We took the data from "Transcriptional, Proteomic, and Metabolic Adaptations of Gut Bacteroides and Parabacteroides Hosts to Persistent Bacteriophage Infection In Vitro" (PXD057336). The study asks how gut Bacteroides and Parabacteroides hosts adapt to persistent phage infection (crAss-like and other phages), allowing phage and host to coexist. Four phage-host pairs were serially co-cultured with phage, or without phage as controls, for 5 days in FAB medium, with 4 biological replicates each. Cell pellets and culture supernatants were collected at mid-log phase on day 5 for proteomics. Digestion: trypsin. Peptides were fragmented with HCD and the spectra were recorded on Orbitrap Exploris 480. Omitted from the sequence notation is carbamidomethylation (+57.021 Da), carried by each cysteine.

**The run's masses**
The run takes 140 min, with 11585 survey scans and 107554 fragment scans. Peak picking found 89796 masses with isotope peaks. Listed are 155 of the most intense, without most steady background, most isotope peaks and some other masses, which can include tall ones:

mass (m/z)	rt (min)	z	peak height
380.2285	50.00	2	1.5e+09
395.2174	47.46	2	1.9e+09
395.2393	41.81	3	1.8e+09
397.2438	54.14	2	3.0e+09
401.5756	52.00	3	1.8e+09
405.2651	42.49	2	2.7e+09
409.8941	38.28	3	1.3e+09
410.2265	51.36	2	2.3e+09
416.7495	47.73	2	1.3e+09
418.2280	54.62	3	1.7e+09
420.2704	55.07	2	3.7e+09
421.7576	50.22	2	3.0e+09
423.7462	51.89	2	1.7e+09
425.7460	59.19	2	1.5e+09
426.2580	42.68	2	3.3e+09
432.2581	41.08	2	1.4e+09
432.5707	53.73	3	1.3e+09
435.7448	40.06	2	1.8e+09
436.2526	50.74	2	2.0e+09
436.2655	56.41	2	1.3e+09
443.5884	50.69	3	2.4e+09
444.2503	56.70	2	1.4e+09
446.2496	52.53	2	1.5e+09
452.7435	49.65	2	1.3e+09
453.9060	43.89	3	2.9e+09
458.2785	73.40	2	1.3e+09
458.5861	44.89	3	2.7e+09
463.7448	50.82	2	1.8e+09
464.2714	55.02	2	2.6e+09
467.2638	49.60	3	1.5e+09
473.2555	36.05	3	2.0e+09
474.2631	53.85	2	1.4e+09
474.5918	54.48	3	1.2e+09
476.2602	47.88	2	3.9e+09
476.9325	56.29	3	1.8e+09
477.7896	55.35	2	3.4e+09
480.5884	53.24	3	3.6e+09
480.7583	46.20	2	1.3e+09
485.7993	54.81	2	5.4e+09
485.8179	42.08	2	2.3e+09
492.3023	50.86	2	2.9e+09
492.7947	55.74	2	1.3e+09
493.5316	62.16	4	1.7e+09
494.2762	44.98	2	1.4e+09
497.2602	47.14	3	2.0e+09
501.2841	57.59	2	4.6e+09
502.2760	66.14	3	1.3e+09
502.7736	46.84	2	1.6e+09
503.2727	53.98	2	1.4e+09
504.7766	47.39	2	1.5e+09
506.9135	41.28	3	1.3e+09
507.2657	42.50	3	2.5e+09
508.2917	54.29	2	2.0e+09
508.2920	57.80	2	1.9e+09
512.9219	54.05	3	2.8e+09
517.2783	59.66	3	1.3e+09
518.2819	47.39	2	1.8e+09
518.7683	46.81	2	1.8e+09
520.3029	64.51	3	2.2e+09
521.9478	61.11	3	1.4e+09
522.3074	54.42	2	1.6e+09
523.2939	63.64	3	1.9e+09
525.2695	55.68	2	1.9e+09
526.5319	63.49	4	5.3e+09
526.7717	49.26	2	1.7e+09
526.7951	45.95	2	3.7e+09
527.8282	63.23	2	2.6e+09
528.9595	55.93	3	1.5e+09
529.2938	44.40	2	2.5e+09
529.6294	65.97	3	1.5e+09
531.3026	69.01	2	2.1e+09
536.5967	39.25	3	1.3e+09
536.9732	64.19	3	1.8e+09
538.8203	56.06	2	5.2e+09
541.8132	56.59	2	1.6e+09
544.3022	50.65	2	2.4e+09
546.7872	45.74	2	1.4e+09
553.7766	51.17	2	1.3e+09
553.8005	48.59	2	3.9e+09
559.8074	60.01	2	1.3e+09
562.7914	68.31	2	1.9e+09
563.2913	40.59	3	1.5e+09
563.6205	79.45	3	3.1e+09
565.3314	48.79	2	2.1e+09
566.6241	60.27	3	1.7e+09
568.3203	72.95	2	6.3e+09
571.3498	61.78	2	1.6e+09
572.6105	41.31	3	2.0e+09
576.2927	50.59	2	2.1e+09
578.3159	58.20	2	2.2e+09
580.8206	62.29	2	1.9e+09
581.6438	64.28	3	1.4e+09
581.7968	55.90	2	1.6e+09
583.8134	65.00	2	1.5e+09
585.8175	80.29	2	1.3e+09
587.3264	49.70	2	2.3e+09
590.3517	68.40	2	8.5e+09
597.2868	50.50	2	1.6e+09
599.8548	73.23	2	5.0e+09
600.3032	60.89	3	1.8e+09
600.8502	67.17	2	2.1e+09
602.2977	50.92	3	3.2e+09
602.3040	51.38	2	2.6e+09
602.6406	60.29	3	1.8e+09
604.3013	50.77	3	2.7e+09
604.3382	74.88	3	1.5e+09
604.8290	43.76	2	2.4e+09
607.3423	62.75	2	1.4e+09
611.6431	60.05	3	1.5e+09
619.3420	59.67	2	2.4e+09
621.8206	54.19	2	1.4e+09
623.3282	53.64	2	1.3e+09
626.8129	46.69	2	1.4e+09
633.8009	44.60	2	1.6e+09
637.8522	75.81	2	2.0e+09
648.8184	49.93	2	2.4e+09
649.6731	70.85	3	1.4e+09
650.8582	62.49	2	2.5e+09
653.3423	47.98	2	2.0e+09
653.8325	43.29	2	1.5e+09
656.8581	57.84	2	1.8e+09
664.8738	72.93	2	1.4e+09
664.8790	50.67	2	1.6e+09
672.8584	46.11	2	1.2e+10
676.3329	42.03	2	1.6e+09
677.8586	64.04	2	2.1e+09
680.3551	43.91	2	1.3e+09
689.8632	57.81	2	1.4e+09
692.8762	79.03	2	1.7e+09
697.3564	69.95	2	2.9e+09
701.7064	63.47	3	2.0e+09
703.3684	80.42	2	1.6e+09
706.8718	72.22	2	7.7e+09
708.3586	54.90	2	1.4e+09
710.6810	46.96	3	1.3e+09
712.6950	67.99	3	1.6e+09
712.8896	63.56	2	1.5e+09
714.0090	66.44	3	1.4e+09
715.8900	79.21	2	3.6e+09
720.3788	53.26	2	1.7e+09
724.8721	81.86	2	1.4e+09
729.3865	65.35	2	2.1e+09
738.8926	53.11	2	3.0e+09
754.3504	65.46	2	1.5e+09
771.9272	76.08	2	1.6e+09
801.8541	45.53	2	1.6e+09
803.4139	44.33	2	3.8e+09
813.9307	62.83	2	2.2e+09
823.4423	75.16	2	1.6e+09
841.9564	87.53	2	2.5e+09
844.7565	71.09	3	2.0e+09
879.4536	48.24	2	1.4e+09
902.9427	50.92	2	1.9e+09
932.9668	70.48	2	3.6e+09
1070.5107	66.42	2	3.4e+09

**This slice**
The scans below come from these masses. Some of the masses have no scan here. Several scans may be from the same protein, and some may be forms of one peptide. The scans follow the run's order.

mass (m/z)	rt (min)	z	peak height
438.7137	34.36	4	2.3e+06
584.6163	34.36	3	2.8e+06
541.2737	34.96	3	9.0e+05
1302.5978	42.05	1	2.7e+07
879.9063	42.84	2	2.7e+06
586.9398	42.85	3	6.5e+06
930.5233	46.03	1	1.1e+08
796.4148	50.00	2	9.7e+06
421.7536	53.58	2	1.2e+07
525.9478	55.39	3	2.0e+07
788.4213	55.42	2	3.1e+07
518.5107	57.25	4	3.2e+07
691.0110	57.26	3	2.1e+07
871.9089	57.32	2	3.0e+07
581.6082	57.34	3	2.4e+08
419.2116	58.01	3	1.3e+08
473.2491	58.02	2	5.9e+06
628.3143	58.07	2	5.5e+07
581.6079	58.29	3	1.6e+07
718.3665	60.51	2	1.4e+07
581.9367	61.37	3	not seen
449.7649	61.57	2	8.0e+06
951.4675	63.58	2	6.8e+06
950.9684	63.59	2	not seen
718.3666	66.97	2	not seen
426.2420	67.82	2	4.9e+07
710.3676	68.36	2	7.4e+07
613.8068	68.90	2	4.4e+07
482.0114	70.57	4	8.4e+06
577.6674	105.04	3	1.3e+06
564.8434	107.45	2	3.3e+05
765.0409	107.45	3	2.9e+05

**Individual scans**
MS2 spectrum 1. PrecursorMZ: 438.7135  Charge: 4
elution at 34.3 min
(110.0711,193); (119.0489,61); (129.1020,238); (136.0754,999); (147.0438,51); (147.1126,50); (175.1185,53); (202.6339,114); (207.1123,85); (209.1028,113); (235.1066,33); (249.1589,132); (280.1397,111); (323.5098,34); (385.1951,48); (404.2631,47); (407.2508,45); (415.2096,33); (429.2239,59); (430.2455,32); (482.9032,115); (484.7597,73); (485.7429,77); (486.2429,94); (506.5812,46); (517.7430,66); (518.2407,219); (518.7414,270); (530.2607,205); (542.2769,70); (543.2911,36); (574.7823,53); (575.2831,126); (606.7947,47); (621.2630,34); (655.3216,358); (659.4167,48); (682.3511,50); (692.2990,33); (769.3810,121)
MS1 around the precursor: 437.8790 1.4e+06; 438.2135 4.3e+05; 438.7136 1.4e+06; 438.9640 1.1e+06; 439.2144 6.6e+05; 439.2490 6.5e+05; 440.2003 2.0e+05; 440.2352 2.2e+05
Peak labels: 136.08 = Y immonium, 655.32 = y11++, 530.26 = y14+++, 110.07 = H immonium, 769.38 = y6, 482.90 = y12+++, 202.63 = y3++, 209.10 = internal-AH, 280.14 = internal-AAH, 207.11 = a2, 484.76 = y8++, 542.28 = y9++, 175.12 = y1, 682.35 = y5, 385.20 = y6++, 404.26 = y3, 606.79 = y10++, 506.58 = y13+++, 323.51 = y8+++, 235.11 = b2
Matches:
* YAAHPEDAKSYDTKR (confident)
From: 4-deoxy-L-threo-5-hexosulose-uronate ketol-isomerase (kduI, A0A3E4L2W8, Bacteroides intestinalis)

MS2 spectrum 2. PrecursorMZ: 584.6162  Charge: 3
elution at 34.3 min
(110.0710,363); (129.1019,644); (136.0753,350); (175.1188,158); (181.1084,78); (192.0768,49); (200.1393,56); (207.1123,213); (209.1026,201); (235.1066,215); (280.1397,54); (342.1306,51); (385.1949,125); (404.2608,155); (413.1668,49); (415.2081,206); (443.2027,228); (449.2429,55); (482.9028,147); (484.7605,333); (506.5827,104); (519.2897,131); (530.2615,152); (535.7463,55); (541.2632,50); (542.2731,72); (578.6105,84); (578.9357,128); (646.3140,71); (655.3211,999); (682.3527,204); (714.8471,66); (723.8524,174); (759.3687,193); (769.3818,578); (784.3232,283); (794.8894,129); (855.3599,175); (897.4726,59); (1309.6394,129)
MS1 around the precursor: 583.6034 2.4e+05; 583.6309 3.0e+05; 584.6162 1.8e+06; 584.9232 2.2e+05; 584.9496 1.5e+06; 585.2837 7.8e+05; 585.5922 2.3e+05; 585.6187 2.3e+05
Same neutral mass as scan 1, at another charge and at about the same time. Shared peaks include scan 1's y6, y6++, y8++, y9++, y11++, y12+++, y13+++ and y14+++.
Peak labels: 655.32 = y11++, 769.38 = y6, 110.07 = H immonium, 136.08 = Y immonium, 484.76 = y8++, 784.32 = b7, 443.20 = b4, 235.11 = b2, 207.11 = a2, 415.21 = a4, 682.35 = y5, 209.10 = internal-AH, 759.37 = y13++, 855.36 = b8, 723.85 = y12++, 175.12 = y1, 404.26 = y3, 530.26 = y14+++, 482.90 = y12+++, 519.29 = y4, 794.89 = y14++, 1309.64 = y11, 578.94 = parent-NH3+++, 385.19 = y6++, 506.58 = y13+++, 578.61 = parent-H2O+++, 181.11 = internal-AH-CO, 542.27 = y9++, 646.31 = y11-H2O++, 714.85 = y12-H2O++, 897.47 = y7, 200.14 = internal-AK, 449.24 = y7++, 535.75 = b10++, 280.14 = internal-AAH, 342.13 = internal-PED, 541.26 = internal-PEDAK, 413.17 = internal-PEDA
Matches:
* YAAHPEDAKSYDTKR (confident)
From: 4-deoxy-L-threo-5-hexosulose-uronate ketol-isomerase (kduI, A0A3E4L2W8, Bacteroides intestinalis)

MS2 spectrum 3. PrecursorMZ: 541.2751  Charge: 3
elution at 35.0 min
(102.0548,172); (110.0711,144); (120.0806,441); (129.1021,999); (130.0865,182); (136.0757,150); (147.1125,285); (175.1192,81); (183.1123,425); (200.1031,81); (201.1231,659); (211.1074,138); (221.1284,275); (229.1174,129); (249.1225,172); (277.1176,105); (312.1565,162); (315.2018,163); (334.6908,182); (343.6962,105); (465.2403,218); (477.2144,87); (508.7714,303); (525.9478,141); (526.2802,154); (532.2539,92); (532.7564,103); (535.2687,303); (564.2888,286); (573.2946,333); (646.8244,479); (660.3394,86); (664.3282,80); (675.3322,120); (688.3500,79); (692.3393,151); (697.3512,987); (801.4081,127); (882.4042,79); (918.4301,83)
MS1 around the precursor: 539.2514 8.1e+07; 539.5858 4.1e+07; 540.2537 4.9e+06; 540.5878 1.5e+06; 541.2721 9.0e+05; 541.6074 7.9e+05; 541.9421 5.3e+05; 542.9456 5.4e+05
Peak labels: 129.10 = y1-H2O, 697.35 = y12++, 201.12 = a2, 646.82 = y11++, 120.08 = F immonium, 573.29 = y10++, 508.77 = y9++, 535.27 = parent-H2O+++, 564.29 = y10-H2O++, 147.11 = y1, 221.13 = internal-TF-CO, 130.09 = y1-NH3, 334.69 = y6-H2O++, 102.05 = a1, 249.12 = internal-TF, 315.20 = y3, 312.16 = b3-H2O, 211.11 = b2-H2O, 229.12 = b2, 801.41 = y7, 277.12 = internal-FE, 343.70 = y6++, 688.35 = y12-H2O++
Matches:
* EVTFESKDEKNPAK (confident)
From: 4-deoxy-L-threo-5-hexosulose-uronate ketol-isomerase (kduI, A0A3E4L2W8, Bacteroides intestinalis)

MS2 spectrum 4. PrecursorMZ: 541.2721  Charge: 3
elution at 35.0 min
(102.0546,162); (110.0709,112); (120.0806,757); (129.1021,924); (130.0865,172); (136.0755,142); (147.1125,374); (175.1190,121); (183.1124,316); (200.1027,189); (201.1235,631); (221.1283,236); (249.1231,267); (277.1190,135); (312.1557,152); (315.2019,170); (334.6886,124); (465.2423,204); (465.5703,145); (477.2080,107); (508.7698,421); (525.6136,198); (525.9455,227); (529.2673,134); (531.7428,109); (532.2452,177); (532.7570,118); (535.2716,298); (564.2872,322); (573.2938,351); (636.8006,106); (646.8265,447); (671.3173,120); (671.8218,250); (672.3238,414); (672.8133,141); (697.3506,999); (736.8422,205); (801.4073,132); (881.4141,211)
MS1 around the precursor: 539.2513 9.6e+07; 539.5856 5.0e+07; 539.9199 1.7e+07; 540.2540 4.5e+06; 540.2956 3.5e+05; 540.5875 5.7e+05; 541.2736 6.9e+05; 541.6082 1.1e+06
The same precursor as scan 3 and at about the same time. Shared peaks include scan 3's y1, y3, y7, y9++, y10++, y11++ and y12++.
Peak labels: 697.35 = y12++, 129.10 = y1-H2O, 120.08 = F immonium, 201.12 = a2, 646.83 = y11++, 508.77 = y9++, 147.11 = y1, 573.29 = y10++, 564.29 = y10-H2O++, 535.27 = parent-H2O+++, 249.12 = internal-TF, 221.13 = internal-TF-CO, 130.09 = y1-NH3, 315.20 = y3, 102.05 = a1, 312.16 = b3-H2O, 277.12 = internal-FE, 801.41 = y7, 334.69 = y6-H2O++
Matches:
* EVTFESKDEKNPAK (confident)
From: 4-deoxy-L-threo-5-hexosulose-uronate ketol-isomerase (kduI, A0A3E4L2W8, Bacteroides intestinalis)

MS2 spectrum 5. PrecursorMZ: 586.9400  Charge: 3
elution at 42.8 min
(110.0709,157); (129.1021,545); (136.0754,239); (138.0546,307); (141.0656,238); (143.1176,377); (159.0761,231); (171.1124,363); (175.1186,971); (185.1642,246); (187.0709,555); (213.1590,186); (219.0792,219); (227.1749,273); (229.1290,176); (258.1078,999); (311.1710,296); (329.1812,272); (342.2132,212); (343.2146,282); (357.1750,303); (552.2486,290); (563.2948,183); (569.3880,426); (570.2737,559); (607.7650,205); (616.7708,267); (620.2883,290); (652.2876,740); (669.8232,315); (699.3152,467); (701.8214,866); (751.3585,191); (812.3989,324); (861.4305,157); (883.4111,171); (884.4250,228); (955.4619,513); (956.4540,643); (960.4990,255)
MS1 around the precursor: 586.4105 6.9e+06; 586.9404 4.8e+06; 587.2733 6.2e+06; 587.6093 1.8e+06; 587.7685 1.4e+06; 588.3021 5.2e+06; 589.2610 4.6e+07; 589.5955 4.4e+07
Peak labels: 258.11 = b3, 175.12 = y1, 701.82 = y13++, 652.29 = y12++, 956.45 = y9, 570.27 = y5, 187.07 = b2, 699.32 = y6, 143.12 = internal-AV-CO, 171.11 = internal-AV, 812.40 = y7, 669.82 = y13-CH4SO++, 357.18 = b4, 552.25 = y10++, 620.29 = y12-CH4SO++, 329.18 = a4, 616.77 = y11++, 159.08 = a2, 607.77 = y11-H2O++, 751.36 = y14++, 883.41 = b10-CH4SO, 110.07 = H immonium
Matches:
* ADAVVAEM(+15.99)GSLEGSNHR (confident)
From: 4-deoxy-L-threo-5-hexosulose-uronate ketol-isomerase (kduI, A0A3E4L2W8, Bacteroides intestinalis)

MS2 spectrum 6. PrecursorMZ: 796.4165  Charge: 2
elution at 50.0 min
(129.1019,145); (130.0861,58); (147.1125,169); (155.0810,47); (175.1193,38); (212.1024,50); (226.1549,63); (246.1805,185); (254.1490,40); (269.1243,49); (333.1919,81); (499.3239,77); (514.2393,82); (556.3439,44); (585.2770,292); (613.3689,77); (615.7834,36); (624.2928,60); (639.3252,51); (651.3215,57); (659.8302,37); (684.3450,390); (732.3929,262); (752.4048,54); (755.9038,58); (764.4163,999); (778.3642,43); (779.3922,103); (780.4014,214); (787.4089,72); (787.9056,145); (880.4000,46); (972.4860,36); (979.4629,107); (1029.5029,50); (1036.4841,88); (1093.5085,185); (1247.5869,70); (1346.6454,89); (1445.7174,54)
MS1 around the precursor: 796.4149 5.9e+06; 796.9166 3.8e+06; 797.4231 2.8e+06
Peak labels: 764.42 = parent-CH4SO++, 585.28 = b5-H2O, 246.18 = y2, 1093.51 = b10, 147.11 = y1, 787.91 = parent-NH3++, 129.10 = y1-H2O, 979.46 = b8, 1346.65 = b13, 1036.48 = b9, 499.32 = y5, 613.37 = y7, 787.41 = parent-H2O++, 1247.59 = b12, 624.29 = b12++, 130.09 = y1-NH3, 1445.72 = b14, 212.10 = internal-GGP, 1029.50 = b10-CH4SO, 269.12 = b2-NH3, 880.40 = b7, 556.34 = y6, 254.15 = internal-PGV, 972.49 = b9-CH4SO, 615.78 = b12-NH3++
Matches:
* REM(+15.99)GIYNVGGPGVVK (confident)
From: 4-deoxy-L-threo-5-hexosulose-uronate ketol-isomerase (kduI, A0A3E4L2W8, Bacteroides intestinalis)

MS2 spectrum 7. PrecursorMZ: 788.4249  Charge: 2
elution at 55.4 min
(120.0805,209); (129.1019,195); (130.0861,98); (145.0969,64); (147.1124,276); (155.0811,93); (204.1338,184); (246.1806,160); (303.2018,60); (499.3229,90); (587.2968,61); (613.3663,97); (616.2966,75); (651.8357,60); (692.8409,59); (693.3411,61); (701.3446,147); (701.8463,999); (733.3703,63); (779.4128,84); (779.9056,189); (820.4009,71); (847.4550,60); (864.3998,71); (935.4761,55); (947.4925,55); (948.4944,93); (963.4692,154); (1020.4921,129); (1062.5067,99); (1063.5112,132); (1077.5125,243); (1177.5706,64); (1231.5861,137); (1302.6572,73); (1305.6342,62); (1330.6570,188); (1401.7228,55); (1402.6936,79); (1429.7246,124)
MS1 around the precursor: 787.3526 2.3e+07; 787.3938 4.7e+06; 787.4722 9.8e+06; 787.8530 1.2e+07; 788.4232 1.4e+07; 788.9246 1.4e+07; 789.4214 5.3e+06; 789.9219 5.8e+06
Relative to scan 6, this peptide measures about 15.98 Da lighter. Shared peaks include that scan's y1, y2, y5 and y7. Shifted by that mass: that scan's b7 to 864.40, b8 to 963.47, b9 to 1020.49, b10 to 1077.51, b12 to 1231.59.
Peak labels: 147.11 = y1, 1077.51 = b10, 129.10 = y1-H2O, 779.91 = parent-NH3++, 1330.66 = b13, 246.18 = y2, 963.47 = b8, 1231.59 = b12, 1020.49 = b9, 1429.72 = b14, 130.09 = y1-NH3, 613.37 = y7, 155.08 = internal-GP, 499.32 = y5, 779.41 = parent-H2O++, 1402.69 = y14-NH3, 616.30 = b12++, 1302.66 = a13, 864.40 = b7, 587.30 = b5, 935.48 = a8, 1401.72 = y14-H2O
Matches:
* REMGIYNVGGPGVVK (probable)
From: 4-deoxy-L-threo-5-hexosulose-uronate ketol-isomerase (kduI, A0A3E4L2W8, Bacteroides intestinalis)

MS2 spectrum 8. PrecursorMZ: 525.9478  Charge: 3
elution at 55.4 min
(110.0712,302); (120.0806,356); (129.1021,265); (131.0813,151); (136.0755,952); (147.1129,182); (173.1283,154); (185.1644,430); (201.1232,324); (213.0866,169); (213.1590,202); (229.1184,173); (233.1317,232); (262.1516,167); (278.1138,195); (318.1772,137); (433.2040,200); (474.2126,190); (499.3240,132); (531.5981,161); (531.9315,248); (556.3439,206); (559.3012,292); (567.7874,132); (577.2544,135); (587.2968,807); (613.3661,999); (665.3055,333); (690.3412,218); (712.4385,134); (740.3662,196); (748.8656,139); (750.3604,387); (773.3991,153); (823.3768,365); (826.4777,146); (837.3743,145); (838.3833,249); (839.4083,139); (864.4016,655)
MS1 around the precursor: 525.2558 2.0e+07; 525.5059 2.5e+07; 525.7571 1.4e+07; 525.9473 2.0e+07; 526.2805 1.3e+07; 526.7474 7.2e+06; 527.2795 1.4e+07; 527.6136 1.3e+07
The same neutral mass as scan 7, at another charge and at about the same time. The peaks in common include scan 7's b5, b7, y1, y5 and y7.
Peak labels: 613.37 = y7, 136.08 = Y immonium, 587.30 = b5, 864.40 = b7, 750.36 = b6, 559.30 = a5, 129.10 = y1-H2O, 556.34 = y6, 278.11 = internal-YN, 474.21 = b4, 147.11 = y1, 173.13 = y3++, 826.48 = y9, 712.44 = y8, 499.32 = y5
Matches:
* REMGIYNVGGPGVVK (confident)
From: 4-deoxy-L-threo-5-hexosulose-uronate ketol-isomerase (kduI, A0A3E4L2W8, Bacteroides intestinalis)

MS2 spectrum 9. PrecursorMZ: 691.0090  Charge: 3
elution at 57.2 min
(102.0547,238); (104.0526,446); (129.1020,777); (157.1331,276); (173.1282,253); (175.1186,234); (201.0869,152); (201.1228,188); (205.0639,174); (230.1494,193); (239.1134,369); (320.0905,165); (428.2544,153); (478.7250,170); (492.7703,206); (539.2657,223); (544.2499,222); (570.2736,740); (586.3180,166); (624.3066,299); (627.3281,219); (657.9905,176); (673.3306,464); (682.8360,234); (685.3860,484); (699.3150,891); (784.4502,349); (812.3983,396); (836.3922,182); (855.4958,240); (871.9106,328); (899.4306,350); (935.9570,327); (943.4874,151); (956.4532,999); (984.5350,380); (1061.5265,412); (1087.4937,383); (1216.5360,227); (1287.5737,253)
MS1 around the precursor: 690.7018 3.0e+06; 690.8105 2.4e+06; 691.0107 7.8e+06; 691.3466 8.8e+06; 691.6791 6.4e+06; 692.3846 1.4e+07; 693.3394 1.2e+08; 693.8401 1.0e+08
Relative to scan 5, the neutral mass is about 312.21 Da heavier. Recurring here: that scan's y1, y5, y6, y7 and y9.
Peak labels: 956.45 = y9, 699.32 = y6, 570.27 = y5, 685.39 = b7, 104.05 = M immonium, 812.40 = y7, 1087.49 = y10, 984.54 = b10, 899.43 = y8, 784.45 = b8, 871.91 = y17++, 935.96 = y18++, 624.31 = y18+++, 173.13 = a2, 1287.57 = y12, 855.50 = b9, 102.05 = E immonium, 175.12 = y1, 1216.54 = y11, 544.25 = y10++, 492.77 = b10++, 230.15 = internal-TK, 201.12 = b2, 836.39 = y16++, 657.99 = y19+++, 478.73 = y9++, 586.32 = b6, 428.25 = b9++, 201.09 = internal-AE
Matches:
* VTKADAVVAEMGSLEGSNHR (confident)
From: 4-deoxy-L-threo-5-hexosulose-uronate ketol-isomerase (kduI, A0A3E4L2W8, Bacteroides intestinalis)

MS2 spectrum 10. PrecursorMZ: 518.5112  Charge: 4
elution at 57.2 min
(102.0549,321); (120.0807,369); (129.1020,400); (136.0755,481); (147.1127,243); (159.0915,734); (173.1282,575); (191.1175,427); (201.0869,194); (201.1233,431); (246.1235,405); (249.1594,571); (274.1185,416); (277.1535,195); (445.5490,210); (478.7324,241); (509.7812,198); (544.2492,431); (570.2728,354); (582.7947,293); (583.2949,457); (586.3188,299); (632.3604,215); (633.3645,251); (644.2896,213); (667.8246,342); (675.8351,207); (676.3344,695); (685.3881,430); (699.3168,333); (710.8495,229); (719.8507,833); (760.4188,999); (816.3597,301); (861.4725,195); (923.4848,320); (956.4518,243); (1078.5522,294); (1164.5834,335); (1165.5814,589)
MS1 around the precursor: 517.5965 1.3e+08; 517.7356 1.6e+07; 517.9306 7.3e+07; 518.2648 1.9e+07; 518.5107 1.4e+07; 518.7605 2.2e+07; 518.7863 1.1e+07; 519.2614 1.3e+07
The same neutral mass as scan 9, at another charge and at about the same time. Shared peaks include that scan's b2, b6, b7, y5, y6, y9, y9++ and y10++.
Peak labels: 173.13 = a2, 201.12 = b2, 544.25 = y10++, 685.39 = b7, 570.27 = y5, 699.32 = y6, 102.05 = E immonium, 586.32 = b6, 956.45 = y9, 478.73 = y9++, 644.29 = y12++
Matches:
* VTKADAVVAEMGSLEGSNHR (probable)
From: 4-deoxy-L-threo-5-hexosulose-uronate ketol-isomerase (kduI, A0A3E4L2W8, Bacteroides intestinalis)

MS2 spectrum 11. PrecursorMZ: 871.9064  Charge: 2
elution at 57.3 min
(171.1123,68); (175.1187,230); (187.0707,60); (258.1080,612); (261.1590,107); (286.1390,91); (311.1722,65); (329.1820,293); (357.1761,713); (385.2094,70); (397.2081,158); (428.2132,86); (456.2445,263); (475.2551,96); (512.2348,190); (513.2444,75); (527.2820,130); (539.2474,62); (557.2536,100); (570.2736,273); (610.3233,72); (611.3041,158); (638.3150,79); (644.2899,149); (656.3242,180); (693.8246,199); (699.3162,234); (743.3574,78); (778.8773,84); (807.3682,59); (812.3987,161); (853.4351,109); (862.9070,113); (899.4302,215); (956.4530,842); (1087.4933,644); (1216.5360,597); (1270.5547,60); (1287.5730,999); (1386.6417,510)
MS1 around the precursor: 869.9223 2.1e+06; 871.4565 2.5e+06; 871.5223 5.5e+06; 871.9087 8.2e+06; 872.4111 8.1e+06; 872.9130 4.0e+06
Against scan 5, the neutral mass is about 16.00 Da lighter. Recurring here: that scan's b2, b3, b4, y1, y5, y6, y7 and y9. Shifted by that mass, divided by the ion's charge: that scan's y12++ to 644.29, y13++ to 693.82, y14++ to 743.36.
Peak labels: 1287.57 = y12, 956.45 = y9, 357.18 = b4, 1087.49 = y10, 258.11 = b3, 1216.54 = y11, 1386.64 = y13, 329.18 = a4, 570.27 = y5, 456.24 = b5, 699.32 = y6, 175.12 = y1, 899.43 = y8, 693.82 = y13++, 656.32 = b7, 812.40 = y7, 644.29 = y12++, 527.28 = b6, 862.91 = parent-H2O++, 286.14 = internal-DAV, 778.88 = y15++, 638.32 = b7-H2O, 743.36 = y14++, 385.21 = internal-DAVV, 171.11 = internal-AV, 187.07 = b2, 1270.55 = y12-NH3
Matches:
* ADAVVAEMGSLEGSNHR (confident)
From: 4-deoxy-L-threo-5-hexosulose-uronate ketol-isomerase (kduI, A0A3E4L2W8, Bacteroides intestinalis)

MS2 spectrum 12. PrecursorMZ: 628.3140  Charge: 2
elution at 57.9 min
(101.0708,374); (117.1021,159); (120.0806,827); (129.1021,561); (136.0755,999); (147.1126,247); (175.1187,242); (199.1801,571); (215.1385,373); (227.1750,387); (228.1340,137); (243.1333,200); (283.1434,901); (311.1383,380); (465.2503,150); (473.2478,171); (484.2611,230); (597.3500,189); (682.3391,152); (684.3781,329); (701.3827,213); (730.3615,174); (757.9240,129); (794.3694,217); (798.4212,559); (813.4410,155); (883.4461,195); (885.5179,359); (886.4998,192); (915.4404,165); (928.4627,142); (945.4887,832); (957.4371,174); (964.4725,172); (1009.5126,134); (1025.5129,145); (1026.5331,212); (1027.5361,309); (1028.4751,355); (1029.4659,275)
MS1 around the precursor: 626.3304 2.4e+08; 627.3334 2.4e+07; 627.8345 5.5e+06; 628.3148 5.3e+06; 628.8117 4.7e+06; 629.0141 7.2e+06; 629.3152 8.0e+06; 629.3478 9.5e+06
Peak labels: 136.08 = Y immonium, 283.14 = a2, 945.49 = y8, 120.08 = F immonium, 798.42 = y7, 311.14 = b2, 215.14 = internal-LT, 684.38 = y6, 175.12 = y1, 484.26 = y4, 597.35 = y5, 473.25 = y8++, 928.46 = y8-NH3
Matches:
* FYFNSLTAHR (confident)
From: 4-deoxy-L-threo-5-hexosulose-uronate ketol-isomerase (kduI, A0A3E4L2W8, Bacteroides intestinalis)

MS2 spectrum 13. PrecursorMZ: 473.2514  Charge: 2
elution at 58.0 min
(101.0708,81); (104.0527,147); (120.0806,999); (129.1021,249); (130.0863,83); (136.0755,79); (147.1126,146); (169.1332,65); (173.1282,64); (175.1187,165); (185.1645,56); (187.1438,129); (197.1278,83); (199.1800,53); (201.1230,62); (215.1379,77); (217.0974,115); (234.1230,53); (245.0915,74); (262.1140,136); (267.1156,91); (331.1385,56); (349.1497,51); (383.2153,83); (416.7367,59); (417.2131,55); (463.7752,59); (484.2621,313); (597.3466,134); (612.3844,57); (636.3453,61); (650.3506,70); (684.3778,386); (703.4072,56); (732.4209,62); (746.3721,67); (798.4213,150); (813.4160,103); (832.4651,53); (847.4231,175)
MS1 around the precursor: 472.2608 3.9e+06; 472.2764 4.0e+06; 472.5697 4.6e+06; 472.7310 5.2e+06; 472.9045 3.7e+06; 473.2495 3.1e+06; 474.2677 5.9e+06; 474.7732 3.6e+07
Against scan 12, the neutral mass is about 310.13 Da lighter. Shared peaks include scan 12's y1, y4, y5, y6 and y7.
Peak labels: 120.08 = F immonium, 684.38 = y6, 484.26 = y4, 175.12 = y1, 798.42 = y7, 597.35 = y5, 187.14 = internal-LT-CO, 383.22 = y3, 197.13 = internal-LT-H2O, 215.14 = internal-LT, 245.09 = b2-NH3, 173.13 = internal-SL-CO, 201.12 = internal-SL, 331.14 = b3-H2O, 234.12 = a2, 349.15 = b3
Matches:
* FNSLTAHR (confident)
From: 4-deoxy-L-threo-5-hexosulose-uronate ketol-isomerase (kduI, A0A3E4L2W8, Bacteroides intestinalis)

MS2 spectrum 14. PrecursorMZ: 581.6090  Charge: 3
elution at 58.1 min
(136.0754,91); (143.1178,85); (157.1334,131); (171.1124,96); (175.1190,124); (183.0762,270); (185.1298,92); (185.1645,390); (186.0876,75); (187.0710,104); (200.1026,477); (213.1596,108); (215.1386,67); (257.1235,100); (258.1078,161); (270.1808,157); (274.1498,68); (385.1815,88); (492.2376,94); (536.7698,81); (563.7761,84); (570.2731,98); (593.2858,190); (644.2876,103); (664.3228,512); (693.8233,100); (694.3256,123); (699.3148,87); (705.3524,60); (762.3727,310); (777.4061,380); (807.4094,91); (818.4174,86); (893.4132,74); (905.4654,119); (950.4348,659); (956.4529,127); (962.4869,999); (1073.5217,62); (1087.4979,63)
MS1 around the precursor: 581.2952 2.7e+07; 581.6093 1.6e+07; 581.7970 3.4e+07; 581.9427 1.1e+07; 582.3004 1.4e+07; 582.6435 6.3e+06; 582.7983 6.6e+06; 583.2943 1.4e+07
The same neutral mass as scan 11, at another charge. Recurring here: that scan's b3, y1, y5, y6, y9, y10, y12++ and y13++.
Peak labels: 258.11 = b3, 956.45 = y9, 175.12 = y1, 694.33 = y13++ M+1, 187.07 = b2, 644.29 = y12++, 693.82 = y13++, 570.27 = y5, 699.31 = y6, 1087.50 = y10
Matches:
* ADAVVAEMGSLEGSNHR (probable)
From: 4-deoxy-L-threo-5-hexosulose-uronate ketol-isomerase (kduI, A0A3E4L2W8, Bacteroides intestinalis)
Likely also present: AQGQIATWMR, 2+, precursor 581.30. Ions: 200.10 = b2, 257.12 = b3, 385.18 = b4, 492.24 = y3, 593.29 = y4, 664.32 = y5, 777.41 = y6, 905.47 = y7, 962.49 = y8

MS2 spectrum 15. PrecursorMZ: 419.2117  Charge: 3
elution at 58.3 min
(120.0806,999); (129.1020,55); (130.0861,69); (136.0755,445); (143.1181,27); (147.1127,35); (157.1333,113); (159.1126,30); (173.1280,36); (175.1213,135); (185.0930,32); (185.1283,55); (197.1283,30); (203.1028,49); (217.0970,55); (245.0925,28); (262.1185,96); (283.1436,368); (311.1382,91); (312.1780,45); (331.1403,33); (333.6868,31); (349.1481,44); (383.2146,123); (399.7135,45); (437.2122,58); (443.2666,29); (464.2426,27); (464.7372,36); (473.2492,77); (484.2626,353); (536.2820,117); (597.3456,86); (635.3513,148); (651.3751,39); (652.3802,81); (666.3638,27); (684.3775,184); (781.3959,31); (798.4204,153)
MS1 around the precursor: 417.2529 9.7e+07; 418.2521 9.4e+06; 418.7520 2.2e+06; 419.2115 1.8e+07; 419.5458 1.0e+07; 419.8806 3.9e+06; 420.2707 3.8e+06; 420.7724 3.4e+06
Same neutral mass as scan 12, in a different charge state and at about the same time. Recurring here: scan 12's b2, y1, y4, y5, y6, y7 and y8++.
Peak labels: 120.08 = F immonium, 136.08 = Y immonium, 283.14 = a2, 484.26 = y4, 684.38 = y6, 798.42 = y7, 175.12 = y1, 383.21 = y3, 262.12 = internal-FN, 311.14 = b2, 597.35 = y5, 473.25 = y8++, 312.18 = y2, 399.71 = y7++, 349.15 = internal-FNS, 464.74 = y8-NH3++, 331.14 = internal-FNS-H2O, 333.69 = y6-H2O++, 781.40 = y7-NH3, 666.36 = y6-H2O, 464.24 = y8-H2O++
Matches:
* FYFNSLTAHR (confident)
From: 4-deoxy-L-threo-5-hexosulose-uronate ketol-isomerase (kduI, A0A3E4L2W8, Bacteroides intestinalis)

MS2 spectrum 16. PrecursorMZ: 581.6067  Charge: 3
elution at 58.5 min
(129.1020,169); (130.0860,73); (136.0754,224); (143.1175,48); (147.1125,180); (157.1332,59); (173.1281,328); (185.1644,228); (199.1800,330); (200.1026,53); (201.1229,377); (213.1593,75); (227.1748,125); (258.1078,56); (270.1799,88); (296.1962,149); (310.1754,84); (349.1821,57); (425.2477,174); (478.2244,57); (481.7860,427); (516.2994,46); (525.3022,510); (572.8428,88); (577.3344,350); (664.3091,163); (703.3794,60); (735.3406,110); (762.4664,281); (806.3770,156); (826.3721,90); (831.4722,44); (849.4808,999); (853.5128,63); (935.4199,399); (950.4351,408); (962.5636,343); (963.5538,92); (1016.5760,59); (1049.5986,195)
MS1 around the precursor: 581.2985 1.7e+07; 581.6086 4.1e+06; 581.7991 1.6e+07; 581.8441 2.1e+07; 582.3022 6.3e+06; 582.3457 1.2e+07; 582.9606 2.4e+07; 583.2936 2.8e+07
Peak labels: 826.37 = b9-H2O, 258.11 = b3
Matches:
* ADAVVAEMGSLEGSNHR (possible)
* AQKPEEAESAM(+15.99)GFFGK (unlikely)
From: 4-deoxy-L-threo-5-hexosulose-uronate ketol-isomerase (kduI, A0A3E4L2W8, Bacteroides intestinalis), if the peptide is right

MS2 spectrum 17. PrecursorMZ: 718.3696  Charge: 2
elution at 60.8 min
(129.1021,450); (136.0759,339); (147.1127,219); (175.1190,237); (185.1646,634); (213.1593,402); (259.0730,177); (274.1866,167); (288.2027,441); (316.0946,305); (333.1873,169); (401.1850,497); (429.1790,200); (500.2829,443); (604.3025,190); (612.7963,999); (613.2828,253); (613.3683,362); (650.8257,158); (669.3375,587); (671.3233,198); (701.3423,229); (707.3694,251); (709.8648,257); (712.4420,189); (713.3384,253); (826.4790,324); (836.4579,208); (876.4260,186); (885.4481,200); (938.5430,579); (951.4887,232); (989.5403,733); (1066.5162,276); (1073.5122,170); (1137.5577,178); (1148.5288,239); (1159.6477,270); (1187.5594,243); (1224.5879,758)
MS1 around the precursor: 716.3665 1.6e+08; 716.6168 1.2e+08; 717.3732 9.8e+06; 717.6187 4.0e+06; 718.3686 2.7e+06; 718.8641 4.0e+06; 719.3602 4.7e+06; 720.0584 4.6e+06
Against scan 8, this peptide measures about 140.10 Da lighter. The peaks in common include that scan's y1, y7, y8 and y9.
Peak labels: 989.54 = y10, 129.10 = y1-H2O, 613.37 = y7, 136.08 = Y immonium, 826.48 = y9, 316.09 = b3-H2O, 1159.65 = y12, 147.11 = y1, 429.18 = b4-H2O, 712.44 = y8, 259.07 = b2-H2O
Matches:
* EM(+15.99)GIYNVGGPGVVK (probable)
From: 4-deoxy-L-threo-5-hexosulose-uronate ketol-isomerase (kduI, A0A3E4L2W8, Bacteroides intestinalis)

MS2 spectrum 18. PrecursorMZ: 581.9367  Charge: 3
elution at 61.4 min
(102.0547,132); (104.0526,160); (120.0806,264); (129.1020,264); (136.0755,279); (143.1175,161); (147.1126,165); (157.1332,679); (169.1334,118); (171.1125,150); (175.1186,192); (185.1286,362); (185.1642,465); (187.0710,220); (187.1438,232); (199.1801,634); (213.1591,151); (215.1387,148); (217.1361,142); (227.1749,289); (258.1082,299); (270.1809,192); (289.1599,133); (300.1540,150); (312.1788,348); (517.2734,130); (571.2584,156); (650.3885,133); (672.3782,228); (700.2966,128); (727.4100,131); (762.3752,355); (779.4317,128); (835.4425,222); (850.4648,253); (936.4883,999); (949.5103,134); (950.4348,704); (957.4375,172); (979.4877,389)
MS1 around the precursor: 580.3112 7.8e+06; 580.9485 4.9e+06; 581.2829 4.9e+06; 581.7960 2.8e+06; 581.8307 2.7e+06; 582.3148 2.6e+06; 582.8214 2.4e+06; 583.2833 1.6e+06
Against scan 14, this peptide measures about 0.98 Da heavier. Shared peaks include that scan's b2, b3 and y1. Moved by the same mass: that scan's y5 to 571.26, y6 to 700.30, y9 to 957.44.
Peak labels: 312.18 = y2, 258.11 = b3, 187.07 = b2, 175.12 = y1, 957.44 = y9, 104.05 = M immonium, 571.26 = y5, 102.05 = E immonium, 700.30 = y6
Matches:
* ADAVVAEMGSLEGSN(+0.98)HR (probable)
From: 4-deoxy-L-threo-5-hexosulose-uronate ketol-isomerase (kduI, A0A3E4L2W8, Bacteroides intestinalis)

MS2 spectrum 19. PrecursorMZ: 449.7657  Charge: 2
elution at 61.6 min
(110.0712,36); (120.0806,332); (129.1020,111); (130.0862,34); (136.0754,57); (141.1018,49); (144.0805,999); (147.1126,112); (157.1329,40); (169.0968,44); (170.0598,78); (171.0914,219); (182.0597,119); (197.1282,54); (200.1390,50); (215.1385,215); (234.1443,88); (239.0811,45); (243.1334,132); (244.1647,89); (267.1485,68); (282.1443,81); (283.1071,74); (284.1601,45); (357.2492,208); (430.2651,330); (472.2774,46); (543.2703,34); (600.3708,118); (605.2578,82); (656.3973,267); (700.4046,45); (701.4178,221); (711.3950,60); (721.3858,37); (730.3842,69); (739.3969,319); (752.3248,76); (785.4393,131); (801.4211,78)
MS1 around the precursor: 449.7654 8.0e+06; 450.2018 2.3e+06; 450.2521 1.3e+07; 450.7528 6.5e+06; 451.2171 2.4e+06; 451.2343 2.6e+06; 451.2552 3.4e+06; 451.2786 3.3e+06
Peak labels: 656.40 = y6, 215.14 = a2, 357.25 = y3, 243.13 = b2, 785.44 = y7, 147.11 = y1, 129.10 = y1-H2O, 472.28 = y4, 130.09 = y1-NH3
Matches:
* LEAIDPLK (confident)
From: 4-deoxy-L-threo-5-hexosulose-uronate ketol-isomerase (kduI, A0A3E4L2W8, Bacteroides intestinalis)

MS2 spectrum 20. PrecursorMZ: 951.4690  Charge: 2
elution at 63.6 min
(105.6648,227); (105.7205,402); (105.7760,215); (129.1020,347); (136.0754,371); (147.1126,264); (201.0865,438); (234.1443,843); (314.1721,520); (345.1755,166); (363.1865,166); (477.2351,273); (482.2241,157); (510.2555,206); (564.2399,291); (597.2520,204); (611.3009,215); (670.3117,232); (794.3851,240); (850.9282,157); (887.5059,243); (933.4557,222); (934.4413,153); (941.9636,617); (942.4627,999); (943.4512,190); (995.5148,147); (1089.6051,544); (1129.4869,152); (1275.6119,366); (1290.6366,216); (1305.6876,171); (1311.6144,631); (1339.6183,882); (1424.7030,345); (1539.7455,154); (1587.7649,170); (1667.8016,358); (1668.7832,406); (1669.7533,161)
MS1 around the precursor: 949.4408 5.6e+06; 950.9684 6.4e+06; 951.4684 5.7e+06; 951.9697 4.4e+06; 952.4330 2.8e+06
Peak labels: 942.46 = parent-NH3++, 234.14 = y2, 1311.61 = y12, 941.96 = parent-H2O++, 314.17 = b3, 201.09 = b2, 136.08 = Y immonium, 1667.80 = b15, 129.10 = y1-H2O, 1424.70 = y13, 477.24 = b4, 147.11 = y1, 794.39 = y14++, 1290.64 = b12, 611.30 = y5, 510.26 = y4, 1587.76 = y14, 363.19 = y3, 345.18 = y3-H2O, 850.93 = y15++, 995.51 = y8
Matches:
* EALYLGSGDREVTFESK isolated at M+1 (confident)
From: 4-deoxy-L-threo-5-hexosulose-uronate ketol-isomerase (kduI, A0A3E4L2W8, Bacteroides intestinalis)

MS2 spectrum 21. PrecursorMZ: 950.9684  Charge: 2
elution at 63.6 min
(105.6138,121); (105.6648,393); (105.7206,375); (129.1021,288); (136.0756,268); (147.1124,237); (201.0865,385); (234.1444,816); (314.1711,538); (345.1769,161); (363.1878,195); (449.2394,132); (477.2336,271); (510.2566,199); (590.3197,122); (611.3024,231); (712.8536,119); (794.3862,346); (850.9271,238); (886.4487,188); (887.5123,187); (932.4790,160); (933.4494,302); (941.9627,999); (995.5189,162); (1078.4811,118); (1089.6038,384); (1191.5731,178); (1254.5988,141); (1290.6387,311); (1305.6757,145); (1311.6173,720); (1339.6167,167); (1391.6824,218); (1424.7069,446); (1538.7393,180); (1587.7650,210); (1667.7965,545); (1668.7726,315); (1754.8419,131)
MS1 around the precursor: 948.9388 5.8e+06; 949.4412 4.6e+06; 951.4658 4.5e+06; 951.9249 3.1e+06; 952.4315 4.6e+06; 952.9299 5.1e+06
Peak labels: 941.96 = parent-H2O++, 234.14 = y2, 1311.62 = y12, 1667.80 = b15, 314.17 = b3, 1424.71 = y13, 201.09 = b2, 794.39 = y14++, 1290.64 = b12, 129.10 = y1-H2O, 477.23 = b4, 136.08 = Y immonium, 850.93 = y15++, 147.11 = y1, 611.30 = y5, 1391.68 = b13, 1587.77 = y14, 510.26 = y4, 363.19 = y3, 886.45 = y16++, 1538.74 = b14, 1191.57 = b11, 995.52 = y8, 345.18 = y3-H2O, 1254.60 = y11, 449.24 = a4, 1754.84 = b16, 590.32 = b5, 712.85 = y13++
Matches:
* EALYLGSGDREVTFESK (confident)
From: 4-deoxy-L-threo-5-hexosulose-uronate ketol-isomerase (kduI, A0A3E4L2W8, Bacteroides intestinalis)

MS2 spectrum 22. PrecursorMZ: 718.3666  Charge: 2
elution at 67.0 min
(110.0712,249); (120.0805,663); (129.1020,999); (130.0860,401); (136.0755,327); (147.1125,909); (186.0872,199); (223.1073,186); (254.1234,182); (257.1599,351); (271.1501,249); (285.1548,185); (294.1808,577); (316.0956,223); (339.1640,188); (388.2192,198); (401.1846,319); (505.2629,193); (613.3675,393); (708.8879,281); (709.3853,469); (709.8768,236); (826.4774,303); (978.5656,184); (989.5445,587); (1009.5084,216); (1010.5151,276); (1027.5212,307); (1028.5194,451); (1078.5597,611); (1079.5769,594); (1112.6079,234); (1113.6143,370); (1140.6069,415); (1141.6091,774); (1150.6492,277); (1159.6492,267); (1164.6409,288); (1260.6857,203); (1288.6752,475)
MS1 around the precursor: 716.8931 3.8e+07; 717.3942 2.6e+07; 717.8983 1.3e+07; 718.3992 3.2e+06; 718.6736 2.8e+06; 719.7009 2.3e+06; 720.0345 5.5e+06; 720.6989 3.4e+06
Same precursor as scan 17, but 6 min later. Recurring here: scan 17's y1, y7, y9, y10 and y12.
Peak labels: 129.10 = y1-H2O, 147.11 = y1, 989.54 = y10, 130.09 = y1-NH3, 613.37 = y7, 136.08 = Y immonium, 826.48 = y9, 1159.65 = y12, 316.10 = b3-H2O
Matches:
* EM(+15.99)GIYNVGGPGVVK (probable)
From: 4-deoxy-L-threo-5-hexosulose-uronate ketol-isomerase (kduI, A0A3E4L2W8, Bacteroides intestinalis)

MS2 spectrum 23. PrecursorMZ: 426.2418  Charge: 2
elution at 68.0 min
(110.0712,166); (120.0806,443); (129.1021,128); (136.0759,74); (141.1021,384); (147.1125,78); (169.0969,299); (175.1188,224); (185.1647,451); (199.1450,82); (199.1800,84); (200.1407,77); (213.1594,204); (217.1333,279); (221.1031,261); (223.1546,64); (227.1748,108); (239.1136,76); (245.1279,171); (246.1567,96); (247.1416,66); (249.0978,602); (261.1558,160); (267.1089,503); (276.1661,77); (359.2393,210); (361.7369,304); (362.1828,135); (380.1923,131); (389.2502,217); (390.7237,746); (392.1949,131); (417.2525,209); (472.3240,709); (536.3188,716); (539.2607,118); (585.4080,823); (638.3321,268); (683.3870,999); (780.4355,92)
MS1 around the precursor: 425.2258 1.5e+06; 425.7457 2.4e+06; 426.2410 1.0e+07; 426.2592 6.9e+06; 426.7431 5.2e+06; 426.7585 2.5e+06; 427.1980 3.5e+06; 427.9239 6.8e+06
Peak labels: 683.39 = y5, 390.72 = y6++, 536.32 = y4, 120.08 = F immonium, 141.10 = a2, 169.10 = b2, 175.12 = y1, 389.25 = y3, 392.19 = internal-PFF, 780.44 = y6, 276.17 = y2
Matches:
* APFFLTR (confident)
From: 4-deoxy-L-threo-5-hexosulose-uronate ketol-isomerase (kduI, A0A3E4L2W8, Bacteroides intestinalis)
Likely also present: EHILLAR, 2+, precursor 426.26. Ions: 246.16 = y2, 267.11 = b2, 359.24 = y3, 380.19 = b3, 472.32 = y4, 585.41 = y5

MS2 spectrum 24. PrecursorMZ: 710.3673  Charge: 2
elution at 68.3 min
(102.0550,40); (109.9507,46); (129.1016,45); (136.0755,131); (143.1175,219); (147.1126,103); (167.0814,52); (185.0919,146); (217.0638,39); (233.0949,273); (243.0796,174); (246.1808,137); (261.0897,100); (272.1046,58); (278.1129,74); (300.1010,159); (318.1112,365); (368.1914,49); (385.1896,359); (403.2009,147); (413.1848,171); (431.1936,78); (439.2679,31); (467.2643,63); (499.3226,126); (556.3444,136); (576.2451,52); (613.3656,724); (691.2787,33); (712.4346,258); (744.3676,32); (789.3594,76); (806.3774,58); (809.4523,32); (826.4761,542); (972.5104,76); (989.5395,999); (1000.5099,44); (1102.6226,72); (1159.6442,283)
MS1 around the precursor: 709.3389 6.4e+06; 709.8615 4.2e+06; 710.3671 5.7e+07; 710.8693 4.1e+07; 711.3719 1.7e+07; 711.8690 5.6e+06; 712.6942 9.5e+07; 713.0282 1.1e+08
Relative to scan 22, the neutral mass is about 16.00 Da lighter. Shared peaks include scan 22's y1, y7, y9, y10 and y12.
Peak labels: 989.54 = y10, 613.37 = y7, 826.48 = y9, 318.11 = b3, 1159.64 = y12, 233.09 = a2, 712.43 = y8, 243.08 = b2-H2O, 413.18 = b4-H2O, 300.10 = b3-H2O, 403.20 = a4, 246.18 = y2, 556.34 = y6, 136.08 = Y immonium, 499.32 = y5, 147.11 = y1, 261.09 = b2, 431.19 = b4, 972.51 = y10-NH3, 789.36 = b7-H2O, 278.11 = internal-YN, 1102.62 = y11, 576.25 = b5-H2O, 129.10 = y1-H2O, 102.06 = a1, 691.28 = b6-NH3, 809.45 = y9-NH3
Matches:
* EMGIYNVGGPGVVK (confident)
From: 4-deoxy-L-threo-5-hexosulose-uronate ketol-isomerase (kduI, A0A3E4L2W8, Bacteroides intestinalis)

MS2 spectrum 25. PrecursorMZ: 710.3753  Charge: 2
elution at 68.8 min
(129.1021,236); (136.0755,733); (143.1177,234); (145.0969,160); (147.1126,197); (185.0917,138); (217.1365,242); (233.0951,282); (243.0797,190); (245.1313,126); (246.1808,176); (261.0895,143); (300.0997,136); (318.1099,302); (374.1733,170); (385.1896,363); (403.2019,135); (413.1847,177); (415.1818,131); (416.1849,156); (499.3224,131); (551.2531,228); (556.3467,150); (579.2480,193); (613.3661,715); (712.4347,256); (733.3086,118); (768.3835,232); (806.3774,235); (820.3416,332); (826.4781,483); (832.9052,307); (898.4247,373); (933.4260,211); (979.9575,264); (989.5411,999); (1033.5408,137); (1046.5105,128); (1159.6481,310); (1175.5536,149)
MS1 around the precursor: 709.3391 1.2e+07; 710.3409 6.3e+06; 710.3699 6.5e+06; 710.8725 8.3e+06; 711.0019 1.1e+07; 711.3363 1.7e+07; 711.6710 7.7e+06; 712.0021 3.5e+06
The same precursor as scan 24 and at about the same time. The peaks in common include that scan's y2, y5, y6, y7, y8, y9, y10 and y12.
Peak labels: 989.54 = y10, 136.08 = Y immonium, 613.37 = y7, 826.48 = y9, 1159.65 = y12, 318.11 = b3, 233.10 = a2, 712.43 = y8, 129.10 = y1-H2O, 147.11 = y1, 243.08 = b2-H2O, 413.18 = b4-H2O, 246.18 = y2, 556.35 = y6, 261.09 = b2, 300.10 = b3-H2O, 499.32 = y5
Matches:
* EMGIYNVGGPGVVK (probable)
From: 4-deoxy-L-threo-5-hexosulose-uronate ketol-isomerase (kduI, A0A3E4L2W8, Bacteroides intestinalis)

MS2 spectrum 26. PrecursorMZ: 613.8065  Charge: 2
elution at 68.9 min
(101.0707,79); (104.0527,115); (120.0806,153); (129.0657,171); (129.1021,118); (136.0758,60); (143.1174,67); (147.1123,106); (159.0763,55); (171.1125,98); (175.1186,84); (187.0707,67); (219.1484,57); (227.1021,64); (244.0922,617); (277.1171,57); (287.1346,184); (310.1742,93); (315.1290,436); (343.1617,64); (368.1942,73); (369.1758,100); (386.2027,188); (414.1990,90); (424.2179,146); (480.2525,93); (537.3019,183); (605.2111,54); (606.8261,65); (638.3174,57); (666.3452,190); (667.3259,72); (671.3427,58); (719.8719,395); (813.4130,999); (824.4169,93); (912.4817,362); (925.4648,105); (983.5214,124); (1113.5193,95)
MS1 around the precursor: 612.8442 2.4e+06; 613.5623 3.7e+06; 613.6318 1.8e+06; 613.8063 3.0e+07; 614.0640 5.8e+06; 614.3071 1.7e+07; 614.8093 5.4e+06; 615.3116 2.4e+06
Peak labels: 813.41 = y6, 244.09 = b3, 315.13 = b4, 912.48 = y7, 666.35 = y5, 386.20 = a5, 287.13 = a4, 537.30 = y4, 129.07 = b2, 120.08 = F immonium, 424.22 = y3, 983.52 = y8, 129.10 = y1-H2O, 147.11 = y1, 171.11 = internal-AV, 310.17 = y2, 414.20 = b5, 101.07 = a2, 187.07 = internal-DA, 143.12 = internal-AV-CO, 343.16 = internal-GDAV, 136.08 = Y immonium, 277.12 = internal-FE, 159.08 = internal-DA-CO
Matches:
* AGDAVFELNYK (confident)
From: 4-deoxy-L-threo-5-hexosulose-uronate ketol-isomerase (kduI, A0A3E4L2W8, Bacteroides intestinalis)

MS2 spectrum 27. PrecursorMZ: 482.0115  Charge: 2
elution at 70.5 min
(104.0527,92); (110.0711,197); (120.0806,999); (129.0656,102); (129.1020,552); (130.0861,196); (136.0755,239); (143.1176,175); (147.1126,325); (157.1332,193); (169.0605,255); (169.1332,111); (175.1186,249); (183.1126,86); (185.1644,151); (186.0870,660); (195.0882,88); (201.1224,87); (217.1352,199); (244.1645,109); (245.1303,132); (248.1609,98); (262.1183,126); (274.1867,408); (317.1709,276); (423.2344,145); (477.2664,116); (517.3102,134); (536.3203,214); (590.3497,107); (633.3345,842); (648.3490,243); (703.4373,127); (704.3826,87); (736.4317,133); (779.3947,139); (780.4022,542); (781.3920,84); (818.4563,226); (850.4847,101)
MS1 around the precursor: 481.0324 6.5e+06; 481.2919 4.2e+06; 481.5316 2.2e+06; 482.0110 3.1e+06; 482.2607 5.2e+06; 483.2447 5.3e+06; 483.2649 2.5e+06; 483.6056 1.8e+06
Peak labels: no ion series assigned
Matches: unassigned

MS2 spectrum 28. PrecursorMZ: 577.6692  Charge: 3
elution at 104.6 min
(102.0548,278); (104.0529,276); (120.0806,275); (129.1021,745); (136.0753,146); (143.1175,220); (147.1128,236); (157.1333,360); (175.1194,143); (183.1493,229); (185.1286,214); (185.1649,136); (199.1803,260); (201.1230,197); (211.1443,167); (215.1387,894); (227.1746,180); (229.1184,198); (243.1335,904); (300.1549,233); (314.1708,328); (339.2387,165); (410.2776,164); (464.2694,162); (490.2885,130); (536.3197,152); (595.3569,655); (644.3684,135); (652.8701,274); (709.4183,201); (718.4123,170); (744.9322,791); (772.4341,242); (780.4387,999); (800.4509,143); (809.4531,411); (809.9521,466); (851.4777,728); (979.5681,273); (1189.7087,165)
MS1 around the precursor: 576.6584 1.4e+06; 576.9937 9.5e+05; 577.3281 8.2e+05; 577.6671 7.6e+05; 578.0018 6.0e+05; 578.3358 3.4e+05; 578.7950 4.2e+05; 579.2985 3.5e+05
Against scan 19, this peptide measures about 832.47 Da heavier. Recurring here: scan 19's b2. Shifted by that mass: that scan's y1 to 979.57 (y8 here), y3 to 1189.71 (y10 here).
Peak labels: 780.44 = y6, 243.13 = b2, 215.14 = a2, 744.93 = y13++, 851.48 = y7, 595.36 = y10++, 809.95 = y14++ M+1, 809.45 = y14++, 157.13 = internal-AI-CO, 314.17 = b3, 102.05 = E immonium, 120.08 = F immonium, 652.87 = y11++, 979.57 = y8, 300.15 = internal-AID, 183.15 = internal-PL-CO, 185.13 = internal-AI, 709.42 = y12++, 229.12 = internal-ID, 201.12 = internal-ID-CO, 211.14 = internal-PL, 339.24 = internal-PLK, 1189.71 = y10, 410.28 = internal-PLKA, 536.32 = y4, 175.12 = y1, 800.45 = y14-H2O++, 490.29 = y8++
Matches:
* LEAIDPLKAPFFLTR (probable)
From: 4-deoxy-L-threo-5-hexosulose-uronate ketol-isomerase (kduI, A0A3E4L2W8, Bacteroides intestinalis)

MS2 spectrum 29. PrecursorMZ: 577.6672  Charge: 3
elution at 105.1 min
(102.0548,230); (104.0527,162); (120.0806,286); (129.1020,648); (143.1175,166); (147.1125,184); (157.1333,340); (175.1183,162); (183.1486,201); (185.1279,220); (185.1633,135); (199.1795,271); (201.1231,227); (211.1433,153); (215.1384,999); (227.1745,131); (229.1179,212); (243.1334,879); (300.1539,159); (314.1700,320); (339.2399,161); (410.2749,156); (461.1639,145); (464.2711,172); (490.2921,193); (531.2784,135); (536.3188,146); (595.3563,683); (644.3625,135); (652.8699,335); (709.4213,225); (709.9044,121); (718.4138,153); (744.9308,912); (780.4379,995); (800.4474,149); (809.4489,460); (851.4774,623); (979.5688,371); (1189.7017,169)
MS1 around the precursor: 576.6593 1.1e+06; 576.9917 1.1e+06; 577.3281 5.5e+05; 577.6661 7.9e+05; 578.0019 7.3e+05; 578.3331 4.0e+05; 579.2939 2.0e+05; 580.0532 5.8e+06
Same precursor as scan 28 and at about the same time. The peaks in common include that scan's y7, y8, y8++, y10, y10++, y11++, y13++ and y14++.
Peak labels: 215.14 = a2, 780.44 = y6, 744.93 = y13++, 243.13 = b2, 595.36 = y10++, 851.48 = y7, 809.45 = y14++, 979.57 = y8, 157.13 = internal-AI-CO, 652.87 = y11++, 314.17 = b3, 120.08 = F immonium, 102.05 = E immonium, 201.12 = internal-ID-CO, 185.13 = internal-AI, 229.12 = internal-ID, 183.15 = internal-PL-CO, 490.29 = y8++, 1189.70 = y10, 175.12 = y1, 339.24 = internal-PLK, 300.15 = internal-AID, 410.27 = internal-PLKA, 211.14 = internal-PL, 800.45 = y14-H2O++, 536.32 = y4, 644.36 = y11-NH3++
Matches:
* LEAIDPLKAPFFLTR (confident)
From: 4-deoxy-L-threo-5-hexosulose-uronate ketol-isomerase (kduI, A0A3E4L2W8, Bacteroides intestinalis)

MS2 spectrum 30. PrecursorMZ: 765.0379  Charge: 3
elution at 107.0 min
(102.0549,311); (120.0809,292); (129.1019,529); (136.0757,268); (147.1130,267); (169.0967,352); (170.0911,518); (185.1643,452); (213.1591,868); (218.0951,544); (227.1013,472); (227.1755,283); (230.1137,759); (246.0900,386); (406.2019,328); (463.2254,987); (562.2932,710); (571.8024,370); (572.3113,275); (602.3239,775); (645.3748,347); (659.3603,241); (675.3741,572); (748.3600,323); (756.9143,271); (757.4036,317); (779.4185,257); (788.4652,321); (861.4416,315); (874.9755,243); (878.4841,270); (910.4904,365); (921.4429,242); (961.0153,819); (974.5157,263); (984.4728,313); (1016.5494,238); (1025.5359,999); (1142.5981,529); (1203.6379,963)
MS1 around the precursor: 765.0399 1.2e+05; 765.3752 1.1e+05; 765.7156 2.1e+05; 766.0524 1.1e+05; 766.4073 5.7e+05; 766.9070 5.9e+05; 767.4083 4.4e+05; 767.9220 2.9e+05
Peak labels: no ion series assigned
Matches: no reliable match

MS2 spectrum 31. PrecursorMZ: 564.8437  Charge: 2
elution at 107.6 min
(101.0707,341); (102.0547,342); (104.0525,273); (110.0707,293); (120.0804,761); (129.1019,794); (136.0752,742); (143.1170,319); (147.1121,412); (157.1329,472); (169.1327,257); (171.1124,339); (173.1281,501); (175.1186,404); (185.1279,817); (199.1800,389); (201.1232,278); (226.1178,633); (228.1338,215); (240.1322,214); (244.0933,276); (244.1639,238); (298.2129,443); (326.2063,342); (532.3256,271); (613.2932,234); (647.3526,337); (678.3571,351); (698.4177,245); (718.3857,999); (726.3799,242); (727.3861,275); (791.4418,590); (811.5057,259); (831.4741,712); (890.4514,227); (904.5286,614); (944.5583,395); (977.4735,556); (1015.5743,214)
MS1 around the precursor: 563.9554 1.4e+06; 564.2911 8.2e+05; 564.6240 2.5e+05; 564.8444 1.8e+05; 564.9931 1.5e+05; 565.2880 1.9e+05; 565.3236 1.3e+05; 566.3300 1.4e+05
Peak labels: 718.39 = y6, 185.13 = b2, 120.08 = F immonium, 831.47 = y7, 157.13 = a2, 298.21 = b3, 175.12 = y1, 944.56 = y8, 647.35 = y5, 532.33 = y4
Matches:
* LALLADFLPR (confident)
From: Tetratricopeptide repeat protein (DWZ95_13480, A0A415N7L6, Bacteroides intestinalis)

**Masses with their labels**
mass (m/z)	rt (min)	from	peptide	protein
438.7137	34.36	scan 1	YAAHPEDAKSYDTKR	kduI
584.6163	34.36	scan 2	YAAHPEDAKSYDTKR	kduI
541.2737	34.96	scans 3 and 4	EVTFESKDEKNPAK	kduI
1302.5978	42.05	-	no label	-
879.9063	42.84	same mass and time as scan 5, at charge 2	ADAVVAEM(+15.99)GSLEGSNHR	kduI
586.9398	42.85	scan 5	ADAVVAEM(+15.99)GSLEGSNHR	kduI
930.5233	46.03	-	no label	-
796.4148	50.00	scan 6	REM(+15.99)GIYNVGGPGVVK	kduI
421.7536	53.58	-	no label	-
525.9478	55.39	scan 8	REMGIYNVGGPGVVK	kduI
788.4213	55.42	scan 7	REMGIYNVGGPGVVK	kduI
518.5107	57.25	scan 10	VTKADAVVAEMGSLEGSNHR	kduI
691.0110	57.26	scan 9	VTKADAVVAEMGSLEGSNHR	kduI
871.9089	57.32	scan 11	ADAVVAEMGSLEGSNHR	kduI
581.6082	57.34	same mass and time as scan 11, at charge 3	ADAVVAEMGSLEGSNHR	kduI
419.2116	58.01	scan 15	FYFNSLTAHR	kduI
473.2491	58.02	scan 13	FNSLTAHR	kduI
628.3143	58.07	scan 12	FYFNSLTAHR	kduI
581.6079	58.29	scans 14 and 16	ADAVVAEMGSLEGSNHR	kduI
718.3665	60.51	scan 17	EM(+15.99)GIYNVGGPGVVK	kduI
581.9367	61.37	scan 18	ADAVVAEMGSLEGSN(+0.98)HR	kduI
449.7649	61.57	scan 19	LEAIDPLK	kduI
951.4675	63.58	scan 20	EALYLGSGDREVTFESK isolated at M+1	kduI
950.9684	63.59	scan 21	EALYLGSGDREVTFESK	kduI
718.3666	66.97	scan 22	EM(+15.99)GIYNVGGPGVVK	kduI
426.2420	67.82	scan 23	APFFLTR	kduI
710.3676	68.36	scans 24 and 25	EMGIYNVGGPGVVK	kduI
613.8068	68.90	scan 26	AGDAVFELNYK	kduI
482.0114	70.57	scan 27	no label	-
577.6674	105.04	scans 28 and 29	LEAIDPLKAPFFLTR	kduI
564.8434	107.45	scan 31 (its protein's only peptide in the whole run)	LALLADFLPR	Tetratricopeptide repeat protein (A0A415N7L6) (rests on one peptide)
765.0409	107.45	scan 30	no label	-

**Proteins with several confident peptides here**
- Scans 1, 2, 3, 4, 5, 6, 7, 8, 9, 10, 11, 12, 13, 14, 15, 17, 18, 19, 20, 21, 22, 23, 24, 25, 26, 28 and 29: 13 peptides of 4-deoxy-L-threo-5-hexosulose-uronate ketol-isomerase (kduI, A0A3E4L2W8, Bacteroides intestinalis). These scans cover residues 9-23, 63-137 and 144-163 of its 280 residues. Scan 16 may belong here too.